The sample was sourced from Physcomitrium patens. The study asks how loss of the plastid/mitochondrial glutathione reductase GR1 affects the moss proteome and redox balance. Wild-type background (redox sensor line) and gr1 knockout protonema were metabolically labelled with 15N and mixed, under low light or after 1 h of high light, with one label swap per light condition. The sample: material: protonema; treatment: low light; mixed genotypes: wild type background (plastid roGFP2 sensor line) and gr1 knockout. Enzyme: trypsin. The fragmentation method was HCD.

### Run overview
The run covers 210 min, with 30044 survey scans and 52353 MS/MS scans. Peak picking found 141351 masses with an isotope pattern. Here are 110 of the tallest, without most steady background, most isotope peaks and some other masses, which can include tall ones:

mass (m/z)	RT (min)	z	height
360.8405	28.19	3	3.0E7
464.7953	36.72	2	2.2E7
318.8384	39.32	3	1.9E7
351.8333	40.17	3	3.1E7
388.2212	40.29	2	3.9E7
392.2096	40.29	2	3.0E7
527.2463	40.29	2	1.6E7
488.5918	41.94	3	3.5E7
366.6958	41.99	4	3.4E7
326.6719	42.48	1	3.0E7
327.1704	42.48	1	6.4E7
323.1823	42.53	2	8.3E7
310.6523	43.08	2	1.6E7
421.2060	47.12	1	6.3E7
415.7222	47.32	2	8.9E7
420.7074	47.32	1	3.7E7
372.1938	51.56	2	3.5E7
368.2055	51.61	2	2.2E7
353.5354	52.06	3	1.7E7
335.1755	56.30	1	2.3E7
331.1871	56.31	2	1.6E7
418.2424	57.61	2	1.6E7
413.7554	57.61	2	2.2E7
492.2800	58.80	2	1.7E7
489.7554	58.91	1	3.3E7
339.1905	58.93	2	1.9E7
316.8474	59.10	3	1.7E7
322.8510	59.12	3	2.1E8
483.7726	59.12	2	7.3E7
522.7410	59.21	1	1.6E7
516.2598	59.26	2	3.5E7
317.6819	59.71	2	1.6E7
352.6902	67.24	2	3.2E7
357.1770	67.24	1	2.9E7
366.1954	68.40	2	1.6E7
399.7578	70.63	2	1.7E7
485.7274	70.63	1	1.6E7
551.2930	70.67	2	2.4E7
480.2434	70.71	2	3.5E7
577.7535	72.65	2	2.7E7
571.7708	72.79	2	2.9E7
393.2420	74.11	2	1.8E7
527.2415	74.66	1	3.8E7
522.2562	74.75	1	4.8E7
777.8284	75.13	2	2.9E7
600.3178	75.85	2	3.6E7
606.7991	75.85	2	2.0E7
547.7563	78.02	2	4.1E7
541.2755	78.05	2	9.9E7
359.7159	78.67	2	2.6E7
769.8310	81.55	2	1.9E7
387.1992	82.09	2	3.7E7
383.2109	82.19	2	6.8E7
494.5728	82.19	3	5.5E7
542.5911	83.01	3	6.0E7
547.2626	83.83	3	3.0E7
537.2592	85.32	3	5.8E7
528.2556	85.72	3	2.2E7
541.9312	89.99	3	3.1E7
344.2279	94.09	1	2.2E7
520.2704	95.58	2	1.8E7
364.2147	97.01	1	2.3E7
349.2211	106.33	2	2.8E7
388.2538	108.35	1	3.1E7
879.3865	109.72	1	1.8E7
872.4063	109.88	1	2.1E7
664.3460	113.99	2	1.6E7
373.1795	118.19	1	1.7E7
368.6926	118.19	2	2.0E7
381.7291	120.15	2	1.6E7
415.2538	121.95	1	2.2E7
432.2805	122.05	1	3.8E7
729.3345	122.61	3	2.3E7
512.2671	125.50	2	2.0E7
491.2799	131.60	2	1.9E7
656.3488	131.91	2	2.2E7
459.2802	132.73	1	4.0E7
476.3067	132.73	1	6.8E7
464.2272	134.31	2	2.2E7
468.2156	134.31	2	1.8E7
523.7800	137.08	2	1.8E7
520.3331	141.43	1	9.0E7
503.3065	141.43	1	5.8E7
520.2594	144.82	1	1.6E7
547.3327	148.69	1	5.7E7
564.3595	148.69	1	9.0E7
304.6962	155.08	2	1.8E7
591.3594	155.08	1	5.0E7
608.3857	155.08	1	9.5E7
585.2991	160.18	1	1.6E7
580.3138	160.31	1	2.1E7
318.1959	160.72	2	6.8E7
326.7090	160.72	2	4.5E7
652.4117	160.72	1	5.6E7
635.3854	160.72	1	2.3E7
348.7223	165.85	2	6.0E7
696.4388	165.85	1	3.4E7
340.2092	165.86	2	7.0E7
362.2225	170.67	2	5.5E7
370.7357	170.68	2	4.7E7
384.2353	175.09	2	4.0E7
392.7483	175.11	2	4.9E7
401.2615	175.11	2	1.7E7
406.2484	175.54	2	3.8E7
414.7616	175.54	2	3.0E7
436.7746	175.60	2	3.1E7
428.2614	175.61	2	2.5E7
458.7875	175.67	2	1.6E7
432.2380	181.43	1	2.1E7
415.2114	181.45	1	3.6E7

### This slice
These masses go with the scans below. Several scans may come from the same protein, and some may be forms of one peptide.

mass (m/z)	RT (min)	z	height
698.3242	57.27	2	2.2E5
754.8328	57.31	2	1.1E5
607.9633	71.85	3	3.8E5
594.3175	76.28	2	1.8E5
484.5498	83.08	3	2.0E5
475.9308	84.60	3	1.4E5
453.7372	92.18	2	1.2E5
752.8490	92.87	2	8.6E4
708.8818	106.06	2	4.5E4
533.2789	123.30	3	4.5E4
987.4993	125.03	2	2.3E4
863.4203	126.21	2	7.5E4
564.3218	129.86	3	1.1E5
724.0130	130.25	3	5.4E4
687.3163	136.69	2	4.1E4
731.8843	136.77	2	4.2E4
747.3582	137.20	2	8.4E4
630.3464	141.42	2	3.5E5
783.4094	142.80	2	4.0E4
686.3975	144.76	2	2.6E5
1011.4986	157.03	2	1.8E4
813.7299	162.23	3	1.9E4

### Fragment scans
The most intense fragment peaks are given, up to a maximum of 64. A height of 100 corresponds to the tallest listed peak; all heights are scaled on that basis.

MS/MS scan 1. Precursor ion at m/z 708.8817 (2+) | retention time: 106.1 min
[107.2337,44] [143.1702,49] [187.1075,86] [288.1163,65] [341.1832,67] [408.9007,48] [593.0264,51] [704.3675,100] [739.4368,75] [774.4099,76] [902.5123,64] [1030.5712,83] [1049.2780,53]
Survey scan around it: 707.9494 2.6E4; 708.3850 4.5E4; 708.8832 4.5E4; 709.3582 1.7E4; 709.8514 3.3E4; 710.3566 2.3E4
Proposed sequence: EGTVQVVVSPM[Oxidation]VR
Match probability: 80%
Other possibilities: anything else (20%)
Interpreted peaks: y6 = 704.37, y9 = 1030.57, b3 = 288.12, y8 = 902.51

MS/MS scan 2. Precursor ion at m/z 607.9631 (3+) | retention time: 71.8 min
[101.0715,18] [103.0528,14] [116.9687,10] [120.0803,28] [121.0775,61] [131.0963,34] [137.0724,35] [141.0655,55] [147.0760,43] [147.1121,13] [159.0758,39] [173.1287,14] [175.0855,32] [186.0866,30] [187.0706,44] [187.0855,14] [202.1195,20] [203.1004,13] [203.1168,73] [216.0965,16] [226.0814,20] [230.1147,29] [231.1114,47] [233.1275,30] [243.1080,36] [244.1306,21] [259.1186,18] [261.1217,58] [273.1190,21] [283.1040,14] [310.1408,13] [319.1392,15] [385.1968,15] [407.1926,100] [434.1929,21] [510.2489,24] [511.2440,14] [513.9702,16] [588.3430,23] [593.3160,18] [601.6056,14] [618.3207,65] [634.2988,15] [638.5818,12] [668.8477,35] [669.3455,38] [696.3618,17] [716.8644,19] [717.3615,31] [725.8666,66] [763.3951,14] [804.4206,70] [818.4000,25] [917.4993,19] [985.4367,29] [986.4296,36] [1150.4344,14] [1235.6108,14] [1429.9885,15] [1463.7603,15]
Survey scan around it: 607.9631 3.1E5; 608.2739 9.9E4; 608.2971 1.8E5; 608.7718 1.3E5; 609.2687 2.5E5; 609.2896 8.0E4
Proposed sequence: ADGQNTGNFITDRPSTK
Match probability: 99%
Interpreted peaks: y7 = 804.42, y13^2 = 725.87, y11^2 = 618.32, b2 = 187.07, a2 = 159.08, y12^2 iso1 = 669.35, y12^2 = 668.85, y13-NH3^2 = 717.36, imm F = 120.08, y15^2 = 818.40, y5 = 588.34, internal NTG = 273.12, b3-H2O = 226.08, y13-H2O^2 = 716.86, y8 = 917.50, imm Q = 101.07, a3 = 216.10, internal GNF = 319.14, y1 = 147.11

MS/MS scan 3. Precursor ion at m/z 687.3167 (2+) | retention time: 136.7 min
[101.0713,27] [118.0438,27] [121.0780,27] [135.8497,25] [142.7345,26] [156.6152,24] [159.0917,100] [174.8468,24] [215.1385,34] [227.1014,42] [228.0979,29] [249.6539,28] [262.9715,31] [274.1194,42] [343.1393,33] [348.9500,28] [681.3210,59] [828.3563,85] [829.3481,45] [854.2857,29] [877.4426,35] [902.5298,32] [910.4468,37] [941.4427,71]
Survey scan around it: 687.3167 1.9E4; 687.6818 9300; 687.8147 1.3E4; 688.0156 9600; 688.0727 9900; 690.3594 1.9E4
Proposed sequence: ASSWLM[Oxidation]DDLYR via the M+1 peak
Match probability: 90%
Interpreted peaks: imm W = 159.09, y6 = 828.36, y7 = 941.44, y5 = 681.32, y7-CH4SO = 877.44, b3-H2O = 228.10

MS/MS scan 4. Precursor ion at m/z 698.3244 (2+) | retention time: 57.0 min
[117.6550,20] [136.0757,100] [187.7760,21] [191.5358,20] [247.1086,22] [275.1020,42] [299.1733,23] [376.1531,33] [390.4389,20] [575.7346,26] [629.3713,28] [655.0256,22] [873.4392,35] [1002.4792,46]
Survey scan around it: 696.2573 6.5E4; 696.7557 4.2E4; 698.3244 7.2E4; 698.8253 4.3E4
Proposed sequence: [Acetyl]-SYTEEDTAGRPK
Match probability: 90%
Interpreted peaks: imm Y = 136.08, y9 = 1002.48, b2-H2O = 275.10, y8 = 873.44, b3-H2O = 376.15, y6 = 629.37

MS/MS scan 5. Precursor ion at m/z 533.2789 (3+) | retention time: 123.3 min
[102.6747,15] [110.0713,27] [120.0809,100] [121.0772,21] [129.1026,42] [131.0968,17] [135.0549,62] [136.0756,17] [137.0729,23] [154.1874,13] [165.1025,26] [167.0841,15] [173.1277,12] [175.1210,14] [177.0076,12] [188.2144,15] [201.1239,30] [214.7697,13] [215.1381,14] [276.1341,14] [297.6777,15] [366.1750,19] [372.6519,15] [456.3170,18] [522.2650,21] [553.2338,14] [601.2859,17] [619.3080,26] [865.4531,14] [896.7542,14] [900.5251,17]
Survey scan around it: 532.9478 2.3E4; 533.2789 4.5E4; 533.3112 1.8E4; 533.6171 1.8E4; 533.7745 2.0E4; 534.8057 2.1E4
Proposed sequence: no confident match

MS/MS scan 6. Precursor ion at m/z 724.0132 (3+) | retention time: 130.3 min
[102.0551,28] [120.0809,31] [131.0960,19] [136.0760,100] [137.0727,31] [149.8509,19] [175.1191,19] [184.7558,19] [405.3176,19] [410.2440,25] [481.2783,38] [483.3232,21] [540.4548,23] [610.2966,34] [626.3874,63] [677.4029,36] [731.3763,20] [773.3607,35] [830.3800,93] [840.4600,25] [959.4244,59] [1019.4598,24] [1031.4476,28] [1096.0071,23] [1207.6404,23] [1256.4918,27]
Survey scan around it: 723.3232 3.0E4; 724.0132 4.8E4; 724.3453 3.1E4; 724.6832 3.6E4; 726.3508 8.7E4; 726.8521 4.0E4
Proposed sequence: APAAVAPVYGGGEAEGYSNFSR
Match probability: 90%
Interpreted peaks: imm Y = 136.08, y7 = 830.38, y8 = 959.42, b6 = 481.28, b8 = 677.40, y6 = 773.36, y5 = 610.30, imm F = 120.08, imm E = 102.06, b9 = 840.46, b5 = 410.24, y1 = 175.12

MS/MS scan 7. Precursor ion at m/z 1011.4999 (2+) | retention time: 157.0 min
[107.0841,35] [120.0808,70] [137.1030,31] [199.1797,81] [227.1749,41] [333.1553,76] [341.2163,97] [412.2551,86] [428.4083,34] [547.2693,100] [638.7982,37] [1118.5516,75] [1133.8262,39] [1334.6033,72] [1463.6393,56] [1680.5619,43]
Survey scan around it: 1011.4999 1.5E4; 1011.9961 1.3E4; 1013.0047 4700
Proposed sequence: LINAFESEGGASWLAEEAK
Match probability: 90%
Interpreted peaks: y5 = 547.27, b3 = 341.22, b4 = 412.26, a2 = 199.18, internal NAF = 333.16, y11 = 1118.55, y13 = 1334.60, imm F = 120.08, y14 = 1463.64, b2 = 227.17

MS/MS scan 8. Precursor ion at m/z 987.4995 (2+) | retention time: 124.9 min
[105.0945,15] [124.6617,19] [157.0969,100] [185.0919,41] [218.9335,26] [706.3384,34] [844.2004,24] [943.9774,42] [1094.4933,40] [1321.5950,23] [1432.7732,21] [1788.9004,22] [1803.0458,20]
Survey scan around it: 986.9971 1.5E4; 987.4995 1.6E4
Proposed sequence: SPPGTVLNLSEATTENAGSK via the M+1 peak
Match probability: 60%
Other possibilities: anything else (40%)
Interpreted peaks: a2 = 157.10, b2 = 185.09, y11 = 1094.49, y7 = 706.34, y18 = 1788.90

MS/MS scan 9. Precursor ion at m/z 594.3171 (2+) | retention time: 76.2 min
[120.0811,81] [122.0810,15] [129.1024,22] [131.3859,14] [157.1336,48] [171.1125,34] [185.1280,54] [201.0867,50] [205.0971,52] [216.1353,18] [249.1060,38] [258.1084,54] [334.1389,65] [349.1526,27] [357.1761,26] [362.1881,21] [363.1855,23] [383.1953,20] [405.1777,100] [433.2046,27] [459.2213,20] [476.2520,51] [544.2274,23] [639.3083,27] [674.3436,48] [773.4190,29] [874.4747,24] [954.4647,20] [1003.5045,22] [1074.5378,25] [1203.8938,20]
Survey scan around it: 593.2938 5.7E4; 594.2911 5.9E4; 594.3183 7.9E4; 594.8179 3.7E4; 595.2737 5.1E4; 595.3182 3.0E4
Proposed sequence: IAETVLQGGDGK
Match probability: 99%
Interpreted peaks: b2 = 185.13, y7 = 674.34, a2 = 157.13, y8 = 773.42, y5 = 433.20, y11 = 1074.54, y9 = 874.47, y6-NH3 = 544.23, y10 = 1003.50, y1-H2O = 129.10

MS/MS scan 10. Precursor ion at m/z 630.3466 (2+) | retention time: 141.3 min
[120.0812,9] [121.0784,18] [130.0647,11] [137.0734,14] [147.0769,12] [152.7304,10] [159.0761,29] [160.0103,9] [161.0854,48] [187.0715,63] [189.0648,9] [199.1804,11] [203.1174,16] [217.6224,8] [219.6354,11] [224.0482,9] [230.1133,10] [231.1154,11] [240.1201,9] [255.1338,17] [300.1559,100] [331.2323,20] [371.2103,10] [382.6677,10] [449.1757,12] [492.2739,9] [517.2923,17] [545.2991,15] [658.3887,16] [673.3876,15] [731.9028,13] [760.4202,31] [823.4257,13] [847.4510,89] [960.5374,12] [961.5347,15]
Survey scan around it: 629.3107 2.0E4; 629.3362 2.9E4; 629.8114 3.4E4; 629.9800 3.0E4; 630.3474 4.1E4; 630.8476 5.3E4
Proposed sequence: DALISSGVADALK
Match probability: 99%
Interpreted peaks: b3 = 300.16, y9 = 847.45, b2 = 187.07, y8 = 760.42, a2 = 159.08, y3 = 331.23, y10 iso1 = 961.53, y7 = 673.39, y10 = 960.54

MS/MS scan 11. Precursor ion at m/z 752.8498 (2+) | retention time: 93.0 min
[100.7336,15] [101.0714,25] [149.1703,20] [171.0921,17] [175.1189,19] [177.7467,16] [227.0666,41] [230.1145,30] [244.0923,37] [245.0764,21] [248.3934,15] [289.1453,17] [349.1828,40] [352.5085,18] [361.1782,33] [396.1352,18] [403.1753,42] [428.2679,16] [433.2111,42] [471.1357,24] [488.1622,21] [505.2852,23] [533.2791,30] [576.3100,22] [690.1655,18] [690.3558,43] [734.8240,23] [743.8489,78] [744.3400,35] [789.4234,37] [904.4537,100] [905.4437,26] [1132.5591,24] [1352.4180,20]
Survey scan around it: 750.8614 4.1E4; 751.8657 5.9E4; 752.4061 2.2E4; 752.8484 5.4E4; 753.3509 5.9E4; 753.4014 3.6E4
Proposed sequence: QDEDIDVNNISSR
Match probability: 99%
Interpreted peaks: y8 = 904.45, parent-H2O^2 = 743.85, y6 = 690.36, b2-NH3 = 227.07, y3 = 349.18, y7 = 789.42, b2 = 244.09, parent-NH3^2 = 744.34, a1 = 101.07, y10 = 1132.56, b4-NH3 = 471.14, y5 = 576.31, b4 = 488.16, internal DE = 245.08, y1 = 175.12

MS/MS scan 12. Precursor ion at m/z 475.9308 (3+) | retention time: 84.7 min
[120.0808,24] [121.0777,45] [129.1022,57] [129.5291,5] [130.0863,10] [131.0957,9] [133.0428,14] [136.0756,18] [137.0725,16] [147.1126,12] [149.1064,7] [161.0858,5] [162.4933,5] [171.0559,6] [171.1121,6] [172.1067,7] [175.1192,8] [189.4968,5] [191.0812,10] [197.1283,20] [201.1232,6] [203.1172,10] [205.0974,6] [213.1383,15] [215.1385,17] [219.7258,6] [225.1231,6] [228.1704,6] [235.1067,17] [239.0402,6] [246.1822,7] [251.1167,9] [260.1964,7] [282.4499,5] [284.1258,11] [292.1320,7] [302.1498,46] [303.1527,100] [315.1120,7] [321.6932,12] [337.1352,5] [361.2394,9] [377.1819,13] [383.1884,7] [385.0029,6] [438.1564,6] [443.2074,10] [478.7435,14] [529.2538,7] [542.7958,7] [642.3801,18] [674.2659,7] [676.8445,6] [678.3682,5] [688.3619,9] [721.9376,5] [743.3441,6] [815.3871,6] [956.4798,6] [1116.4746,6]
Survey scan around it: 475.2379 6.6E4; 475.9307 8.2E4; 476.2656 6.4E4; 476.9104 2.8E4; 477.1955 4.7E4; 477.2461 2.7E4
Proposed sequence: EIVKPGC[Carbamidomethyl]PGEVLK
Match probability: 90%
Interpreted peaks: y1-H2O = 129.10, y6 = 642.38, a2 = 215.14, y9^2 = 478.74, imm C(cam) = 133.04, y1 = 147.11, y6^2 = 321.69, y1-NH3 = 130.09, y10^2 = 542.80, y2 = 260.20, y9 = 956.48, b2-H2O = 225.12

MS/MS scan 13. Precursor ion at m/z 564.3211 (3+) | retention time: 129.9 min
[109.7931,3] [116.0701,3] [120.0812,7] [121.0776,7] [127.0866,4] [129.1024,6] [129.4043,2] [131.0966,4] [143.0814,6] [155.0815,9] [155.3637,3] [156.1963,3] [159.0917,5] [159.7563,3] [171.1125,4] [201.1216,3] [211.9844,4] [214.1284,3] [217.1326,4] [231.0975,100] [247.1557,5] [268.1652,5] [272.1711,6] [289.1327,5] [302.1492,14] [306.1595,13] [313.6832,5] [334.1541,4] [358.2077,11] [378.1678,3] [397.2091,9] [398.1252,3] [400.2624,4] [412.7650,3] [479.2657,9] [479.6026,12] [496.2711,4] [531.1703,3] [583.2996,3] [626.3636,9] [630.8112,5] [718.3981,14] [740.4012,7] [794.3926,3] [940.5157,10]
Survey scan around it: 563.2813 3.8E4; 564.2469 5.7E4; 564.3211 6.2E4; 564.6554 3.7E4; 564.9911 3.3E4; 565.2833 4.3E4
Proposed sequence: AAIPGLEVSINPEKPR
Match probability: 90%
Interpreted peaks: y13^2 = 718.40, y13^3 iso1 = 479.60, y8 = 940.52, y13^3 = 479.27, y5 = 626.36, y6 = 740.40, b2 = 143.08, y2 = 272.17, y5^2 = 313.68, y3 = 400.26

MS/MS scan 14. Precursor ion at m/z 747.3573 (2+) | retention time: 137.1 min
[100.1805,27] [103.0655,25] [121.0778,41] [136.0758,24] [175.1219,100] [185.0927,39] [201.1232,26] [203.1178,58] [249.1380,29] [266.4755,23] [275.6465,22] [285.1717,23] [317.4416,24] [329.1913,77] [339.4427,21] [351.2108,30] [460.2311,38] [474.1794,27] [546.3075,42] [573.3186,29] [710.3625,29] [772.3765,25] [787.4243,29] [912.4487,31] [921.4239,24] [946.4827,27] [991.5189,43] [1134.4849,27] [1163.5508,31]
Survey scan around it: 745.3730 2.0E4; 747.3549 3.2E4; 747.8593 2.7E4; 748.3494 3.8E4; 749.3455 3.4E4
Proposed sequence: TTAGGDGFDVIMPGR
Match probability: 99%
Interpreted peaks: y1 = 175.12, y3 = 329.19, y9 = 991.52, b2-H2O = 185.09, y4 = 460.23, y11 = 1163.55, y5 = 573.32, y7 = 787.42

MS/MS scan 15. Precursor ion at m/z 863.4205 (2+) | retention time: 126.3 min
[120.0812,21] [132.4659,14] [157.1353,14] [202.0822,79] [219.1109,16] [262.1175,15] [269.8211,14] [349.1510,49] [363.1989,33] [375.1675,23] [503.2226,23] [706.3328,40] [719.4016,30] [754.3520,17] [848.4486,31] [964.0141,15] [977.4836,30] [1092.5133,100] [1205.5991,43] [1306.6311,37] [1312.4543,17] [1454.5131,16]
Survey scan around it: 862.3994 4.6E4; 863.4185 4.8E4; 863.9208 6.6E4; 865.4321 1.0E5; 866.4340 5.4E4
Proposed sequence: SNFATIDEETGVVTSR
Match probability: 99%
Interpreted peaks: y10 = 1092.51, b2 = 202.08, b3 = 349.15, y11 = 1205.60, y12 = 1306.63, y3 = 363.20, y8 = 848.45, y9 = 977.48, y7 = 719.40, b5-H2O = 503.22, imm F = 120.08, internal FA = 219.11, internal NF = 262.12

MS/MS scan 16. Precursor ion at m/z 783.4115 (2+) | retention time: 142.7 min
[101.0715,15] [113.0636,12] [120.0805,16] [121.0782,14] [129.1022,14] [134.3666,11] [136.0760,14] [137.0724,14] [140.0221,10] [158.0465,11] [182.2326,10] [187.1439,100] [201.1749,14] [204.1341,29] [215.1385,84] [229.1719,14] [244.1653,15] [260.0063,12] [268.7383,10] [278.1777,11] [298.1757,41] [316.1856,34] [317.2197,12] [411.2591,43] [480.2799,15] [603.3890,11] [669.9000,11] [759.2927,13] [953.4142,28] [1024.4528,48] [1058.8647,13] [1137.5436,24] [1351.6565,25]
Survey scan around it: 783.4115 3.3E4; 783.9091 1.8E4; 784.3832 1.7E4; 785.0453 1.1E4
Proposed sequence: TITLLAEDNDYIGK
Match probability: 99%
Interpreted peaks: a2 = 187.14, b2 = 215.14, y9 = 1024.45, b4-H2O = 411.26, b3-H2O = 298.18, b3 = 316.19, y2 = 204.13, y8 = 953.41, y12 = 1351.66, y10 = 1137.54, y4 = 480.28, imm Y = 136.08, y1-H2O = 129.10, y3 = 317.22

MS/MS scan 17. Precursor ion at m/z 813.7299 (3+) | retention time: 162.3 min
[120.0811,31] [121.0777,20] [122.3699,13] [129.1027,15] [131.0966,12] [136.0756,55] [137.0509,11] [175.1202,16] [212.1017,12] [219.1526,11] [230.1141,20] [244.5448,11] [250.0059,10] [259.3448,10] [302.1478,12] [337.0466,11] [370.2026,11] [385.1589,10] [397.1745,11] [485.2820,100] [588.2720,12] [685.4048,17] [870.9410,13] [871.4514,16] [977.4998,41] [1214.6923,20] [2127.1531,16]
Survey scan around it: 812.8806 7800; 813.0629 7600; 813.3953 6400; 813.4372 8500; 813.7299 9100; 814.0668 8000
Proposed sequence: SSANVEDLAGMSGAGLYESIPNVR via the M+2 peak
Match probability: 60%
Other possibilities: anything else (40%)
Interpreted peaks: y4 = 485.28, imm Y = 136.08, y8 = 977.50, y6 = 685.40, y1 = 175.12, b6 = 588.27

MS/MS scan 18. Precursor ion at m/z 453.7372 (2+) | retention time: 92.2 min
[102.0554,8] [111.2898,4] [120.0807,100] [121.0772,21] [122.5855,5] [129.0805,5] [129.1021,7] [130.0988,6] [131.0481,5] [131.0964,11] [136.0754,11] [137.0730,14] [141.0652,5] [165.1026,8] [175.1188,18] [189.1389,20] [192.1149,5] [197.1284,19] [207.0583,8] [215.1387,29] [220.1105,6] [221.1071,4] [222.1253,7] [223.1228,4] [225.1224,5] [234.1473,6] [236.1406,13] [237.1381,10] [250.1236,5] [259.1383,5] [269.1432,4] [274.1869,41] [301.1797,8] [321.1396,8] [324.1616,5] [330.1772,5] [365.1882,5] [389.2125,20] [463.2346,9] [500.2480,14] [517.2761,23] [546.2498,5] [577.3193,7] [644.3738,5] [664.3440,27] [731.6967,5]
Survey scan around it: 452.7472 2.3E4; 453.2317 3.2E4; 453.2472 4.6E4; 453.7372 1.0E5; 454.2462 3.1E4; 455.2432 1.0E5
Proposed sequence: ELFQDVR
Match probability: 98%
Interpreted peaks: imm F = 120.08, y2 = 274.19, a2 = 215.14, y5 = 664.34, y4 = 517.28, y3 = 389.21, y1 = 175.12, b4-H2O = 500.25, a1 = 102.06, y5-NH3^2 = 324.16, y4^2 = 259.14, b2-H2O = 225.12

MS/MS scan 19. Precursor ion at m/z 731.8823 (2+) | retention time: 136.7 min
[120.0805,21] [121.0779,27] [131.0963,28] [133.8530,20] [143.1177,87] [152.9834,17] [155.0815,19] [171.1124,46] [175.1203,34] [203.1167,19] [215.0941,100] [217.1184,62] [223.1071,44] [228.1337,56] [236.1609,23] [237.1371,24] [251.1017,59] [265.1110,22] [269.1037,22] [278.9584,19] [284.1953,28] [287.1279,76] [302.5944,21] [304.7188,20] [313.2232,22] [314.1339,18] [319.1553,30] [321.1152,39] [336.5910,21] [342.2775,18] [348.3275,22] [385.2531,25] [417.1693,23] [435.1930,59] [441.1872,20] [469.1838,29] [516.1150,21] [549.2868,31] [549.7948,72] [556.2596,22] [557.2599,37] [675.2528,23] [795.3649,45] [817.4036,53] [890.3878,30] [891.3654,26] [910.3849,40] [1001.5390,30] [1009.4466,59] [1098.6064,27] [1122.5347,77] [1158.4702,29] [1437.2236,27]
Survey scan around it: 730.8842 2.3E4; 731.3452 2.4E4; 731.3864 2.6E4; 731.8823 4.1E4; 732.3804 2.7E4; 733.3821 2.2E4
Proposed sequence: AVGILVDDAAEAYR
Match probability: 99%
Interpreted peaks: a2 = 143.12, y10 = 1122.53, y9 = 1009.45, b3 = 228.13, b2 = 171.11, y7 = 795.36, y8 = 910.38, y1 = 175.12, internal GIL = 284.20

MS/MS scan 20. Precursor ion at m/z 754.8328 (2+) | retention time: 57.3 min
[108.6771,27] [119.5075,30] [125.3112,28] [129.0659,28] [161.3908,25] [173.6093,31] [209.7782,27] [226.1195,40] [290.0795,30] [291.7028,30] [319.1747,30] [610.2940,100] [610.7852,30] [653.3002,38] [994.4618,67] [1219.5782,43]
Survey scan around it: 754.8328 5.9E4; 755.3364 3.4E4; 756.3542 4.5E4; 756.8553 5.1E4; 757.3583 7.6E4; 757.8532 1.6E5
Proposed sequence: EC[Carbamidomethyl]PQGANVGGGYGSR
Match probability: 90%
Interpreted peaks: y13^2 = 610.29, y11 = 994.46, y13 = 1219.58, internal PQ = 226.12, y7 = 653.30, b2 = 290.08, y3 = 319.17, internal GA = 129.07

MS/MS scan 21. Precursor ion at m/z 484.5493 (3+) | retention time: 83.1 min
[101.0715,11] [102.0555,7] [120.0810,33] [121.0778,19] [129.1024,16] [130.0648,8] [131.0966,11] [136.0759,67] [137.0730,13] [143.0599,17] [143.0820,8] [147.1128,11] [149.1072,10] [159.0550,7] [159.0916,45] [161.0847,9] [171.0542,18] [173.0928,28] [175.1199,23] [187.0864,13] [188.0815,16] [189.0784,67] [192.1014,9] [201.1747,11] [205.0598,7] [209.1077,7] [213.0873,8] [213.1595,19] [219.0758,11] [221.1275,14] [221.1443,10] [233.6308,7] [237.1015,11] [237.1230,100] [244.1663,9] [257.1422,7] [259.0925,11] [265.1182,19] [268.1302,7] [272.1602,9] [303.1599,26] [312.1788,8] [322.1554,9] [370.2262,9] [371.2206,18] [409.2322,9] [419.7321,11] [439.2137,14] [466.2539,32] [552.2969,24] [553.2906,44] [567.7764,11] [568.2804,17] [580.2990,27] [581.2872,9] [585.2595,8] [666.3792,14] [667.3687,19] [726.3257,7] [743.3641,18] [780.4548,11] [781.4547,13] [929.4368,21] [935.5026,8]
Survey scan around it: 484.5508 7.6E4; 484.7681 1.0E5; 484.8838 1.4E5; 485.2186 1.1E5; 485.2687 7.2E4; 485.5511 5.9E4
Proposed sequence: TYEEWYNGPHR
Match probability: 99%
Interpreted peaks: a2 = 237.12, imm Y = 136.08, imm W = 159.09, y4 = 466.25, y5 = 580.30, y1 = 175.12, y7 = 929.44, b2 = 265.12, y6 = 743.36, y3 = 409.23, y9-H2O^2 = 585.26, y2 = 312.18, y6-NH3 = 726.33, imm E = 102.06, y4^2 = 233.63

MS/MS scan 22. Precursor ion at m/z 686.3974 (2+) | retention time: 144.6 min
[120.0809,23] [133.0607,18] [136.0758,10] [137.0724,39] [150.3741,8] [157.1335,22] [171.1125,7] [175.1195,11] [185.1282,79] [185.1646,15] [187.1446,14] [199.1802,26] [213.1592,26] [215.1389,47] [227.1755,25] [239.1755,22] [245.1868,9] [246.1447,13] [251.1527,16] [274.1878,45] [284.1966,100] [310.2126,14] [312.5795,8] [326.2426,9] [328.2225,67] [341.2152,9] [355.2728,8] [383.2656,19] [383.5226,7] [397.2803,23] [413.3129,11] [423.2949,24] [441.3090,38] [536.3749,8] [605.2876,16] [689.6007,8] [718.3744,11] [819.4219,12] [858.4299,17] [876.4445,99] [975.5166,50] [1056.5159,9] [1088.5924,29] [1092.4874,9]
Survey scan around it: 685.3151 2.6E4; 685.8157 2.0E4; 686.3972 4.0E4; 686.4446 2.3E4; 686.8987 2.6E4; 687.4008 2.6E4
Proposed sequence: IAVLVGTITDDVR
Match probability: 99%
Interpreted peaks: b3 = 284.20, y8 = 876.44, b2 = 185.13, y9 = 975.52, internal TI = 215.14, y2 = 274.19, y10 = 1088.59, internal VL = 213.16, b4 = 397.28, a2 = 157.13, internal AVLV = 383.27, y8-H2O = 858.43, y5 = 605.29, internal VL-CO = 185.16, internal TI-CO = 187.14, y7 = 819.42, y6 = 718.37, y1 = 175.12, internal AV = 171.11

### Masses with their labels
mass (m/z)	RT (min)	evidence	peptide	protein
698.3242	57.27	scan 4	[Acetyl]-SYTEEDTAGRPK	CCHC-type domain-containing protein (A0A7I4D283)
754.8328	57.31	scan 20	EC[Carbamidomethyl]PQGANVGGGYGSR	CCHC-type domain-containing protein (A0A7I4D283)
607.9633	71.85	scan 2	ADGQNTGNFITDRPSTK	Uncharacterized protein (A0A7I4BIY4)
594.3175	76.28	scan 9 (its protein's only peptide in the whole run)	IAETVLQGGDGK	D-cysteine desulfhydrase (A0A2K1JDW4) (rests on one peptide)
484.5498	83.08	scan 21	TYEEWYNGPHR	Probable N-acetyl-gamma-glutamyl-phosphate reductase, chloroplastic (A0A2K1IHC2)
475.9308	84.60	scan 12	EIVKPGC[Carbamidomethyl]PGEVLK	Probable ATP-dependent 6-phosphofructokinase (A9T573)
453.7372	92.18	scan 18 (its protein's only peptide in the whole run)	ELFQDVR	Water stress and hypersensitive response domain-containing protein (A0A2K1IRI2) (rests on one peptide)
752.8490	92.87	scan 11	QDEDIDVNNISSR	Probable ATP-dependent 6-phosphofructokinase (A9T573)
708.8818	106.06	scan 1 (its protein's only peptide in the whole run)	EGTVQVVVSPM[Oxidation]VR (uncertain)	PsbP C-terminal domain-containing protein (A0A2K1KMX7), if the peptide is right (rests on one peptide)
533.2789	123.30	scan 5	unknown	-
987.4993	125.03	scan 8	SPPGTVLNLSEATTENAGSK via the M+1 peak (uncertain)	CBM20 domain-containing protein (A0A2K1J155), if the peptide is right
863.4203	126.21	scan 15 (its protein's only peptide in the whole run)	SNFATIDEETGVVTSR	Metalloenzyme domain-containing protein (A9S3E7) (rests on one peptide)
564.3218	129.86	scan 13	AAIPGLEVSINPEKPR	Selenoprotein H (A0A2K1KHF0)
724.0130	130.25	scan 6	APAAVAPVYGGGEAEGYSNFSR	CCHC-type domain-containing protein (A0A7I4D283)
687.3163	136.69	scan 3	ASSWLM[Oxidation]DDLYR via the M+1 peak	Probable ATP-dependent 6-phosphofructokinase (A9T573)
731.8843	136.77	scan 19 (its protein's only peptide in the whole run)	AVGILVDDAAEAYR	a variant or close relative of 4-hydroxyphenylpyruvate dioxygenase (A9RPY0) (rests on one peptide)
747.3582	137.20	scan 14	TTAGGDGFDVIMPGR	CBM20 domain-containing protein (A0A2K1J155)
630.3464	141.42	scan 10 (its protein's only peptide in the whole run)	DALISSGVADALK	FAS1 domain-containing protein (A0A2K1KNS3) (rests on one peptide)
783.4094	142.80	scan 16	TITLLAEDNDYIGK	Probable ATP-dependent 6-phosphofructokinase (A9T573)
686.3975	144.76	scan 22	IAVLVGTITDDVR	Large ribosomal subunit protein uL15/eL18 domain-containing protein (A9TSA3)
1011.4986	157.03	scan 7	LINAFESEGGASWLAEEAK	CBM20 domain-containing protein (A0A2K1J155)
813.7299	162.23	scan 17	SSANVEDLAGMSGAGLYESIPNVR via the M+2 peak (uncertain)	CBM20 domain-containing protein (A0A2K1J155), if the peptide is right

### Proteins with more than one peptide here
- Scans 3, 11, 12 and 16: 4 peptides of Probable ATP-dependent 6-phosphofructokinase (LOC112274296, A9T573). These scans cover residues 342-354, 522-532, 548-561 and 574-586 of its 613 residues.
- Scans 4, 6 and 20: 3 peptides of CCHC-type domain-containing protein (LOC112278274, A0A7I4D283). These scans cover residues 11-22, 159-180 and 266-280 of its 340 residues.
- Scans 7 and 14: 2 peptides of CBM20 domain-containing protein (LOC112295256, A0A2K1J155). These scans cover residues 518-536 and 663-677 of its 1148 residues. Scans 8 and 17 may belong here too.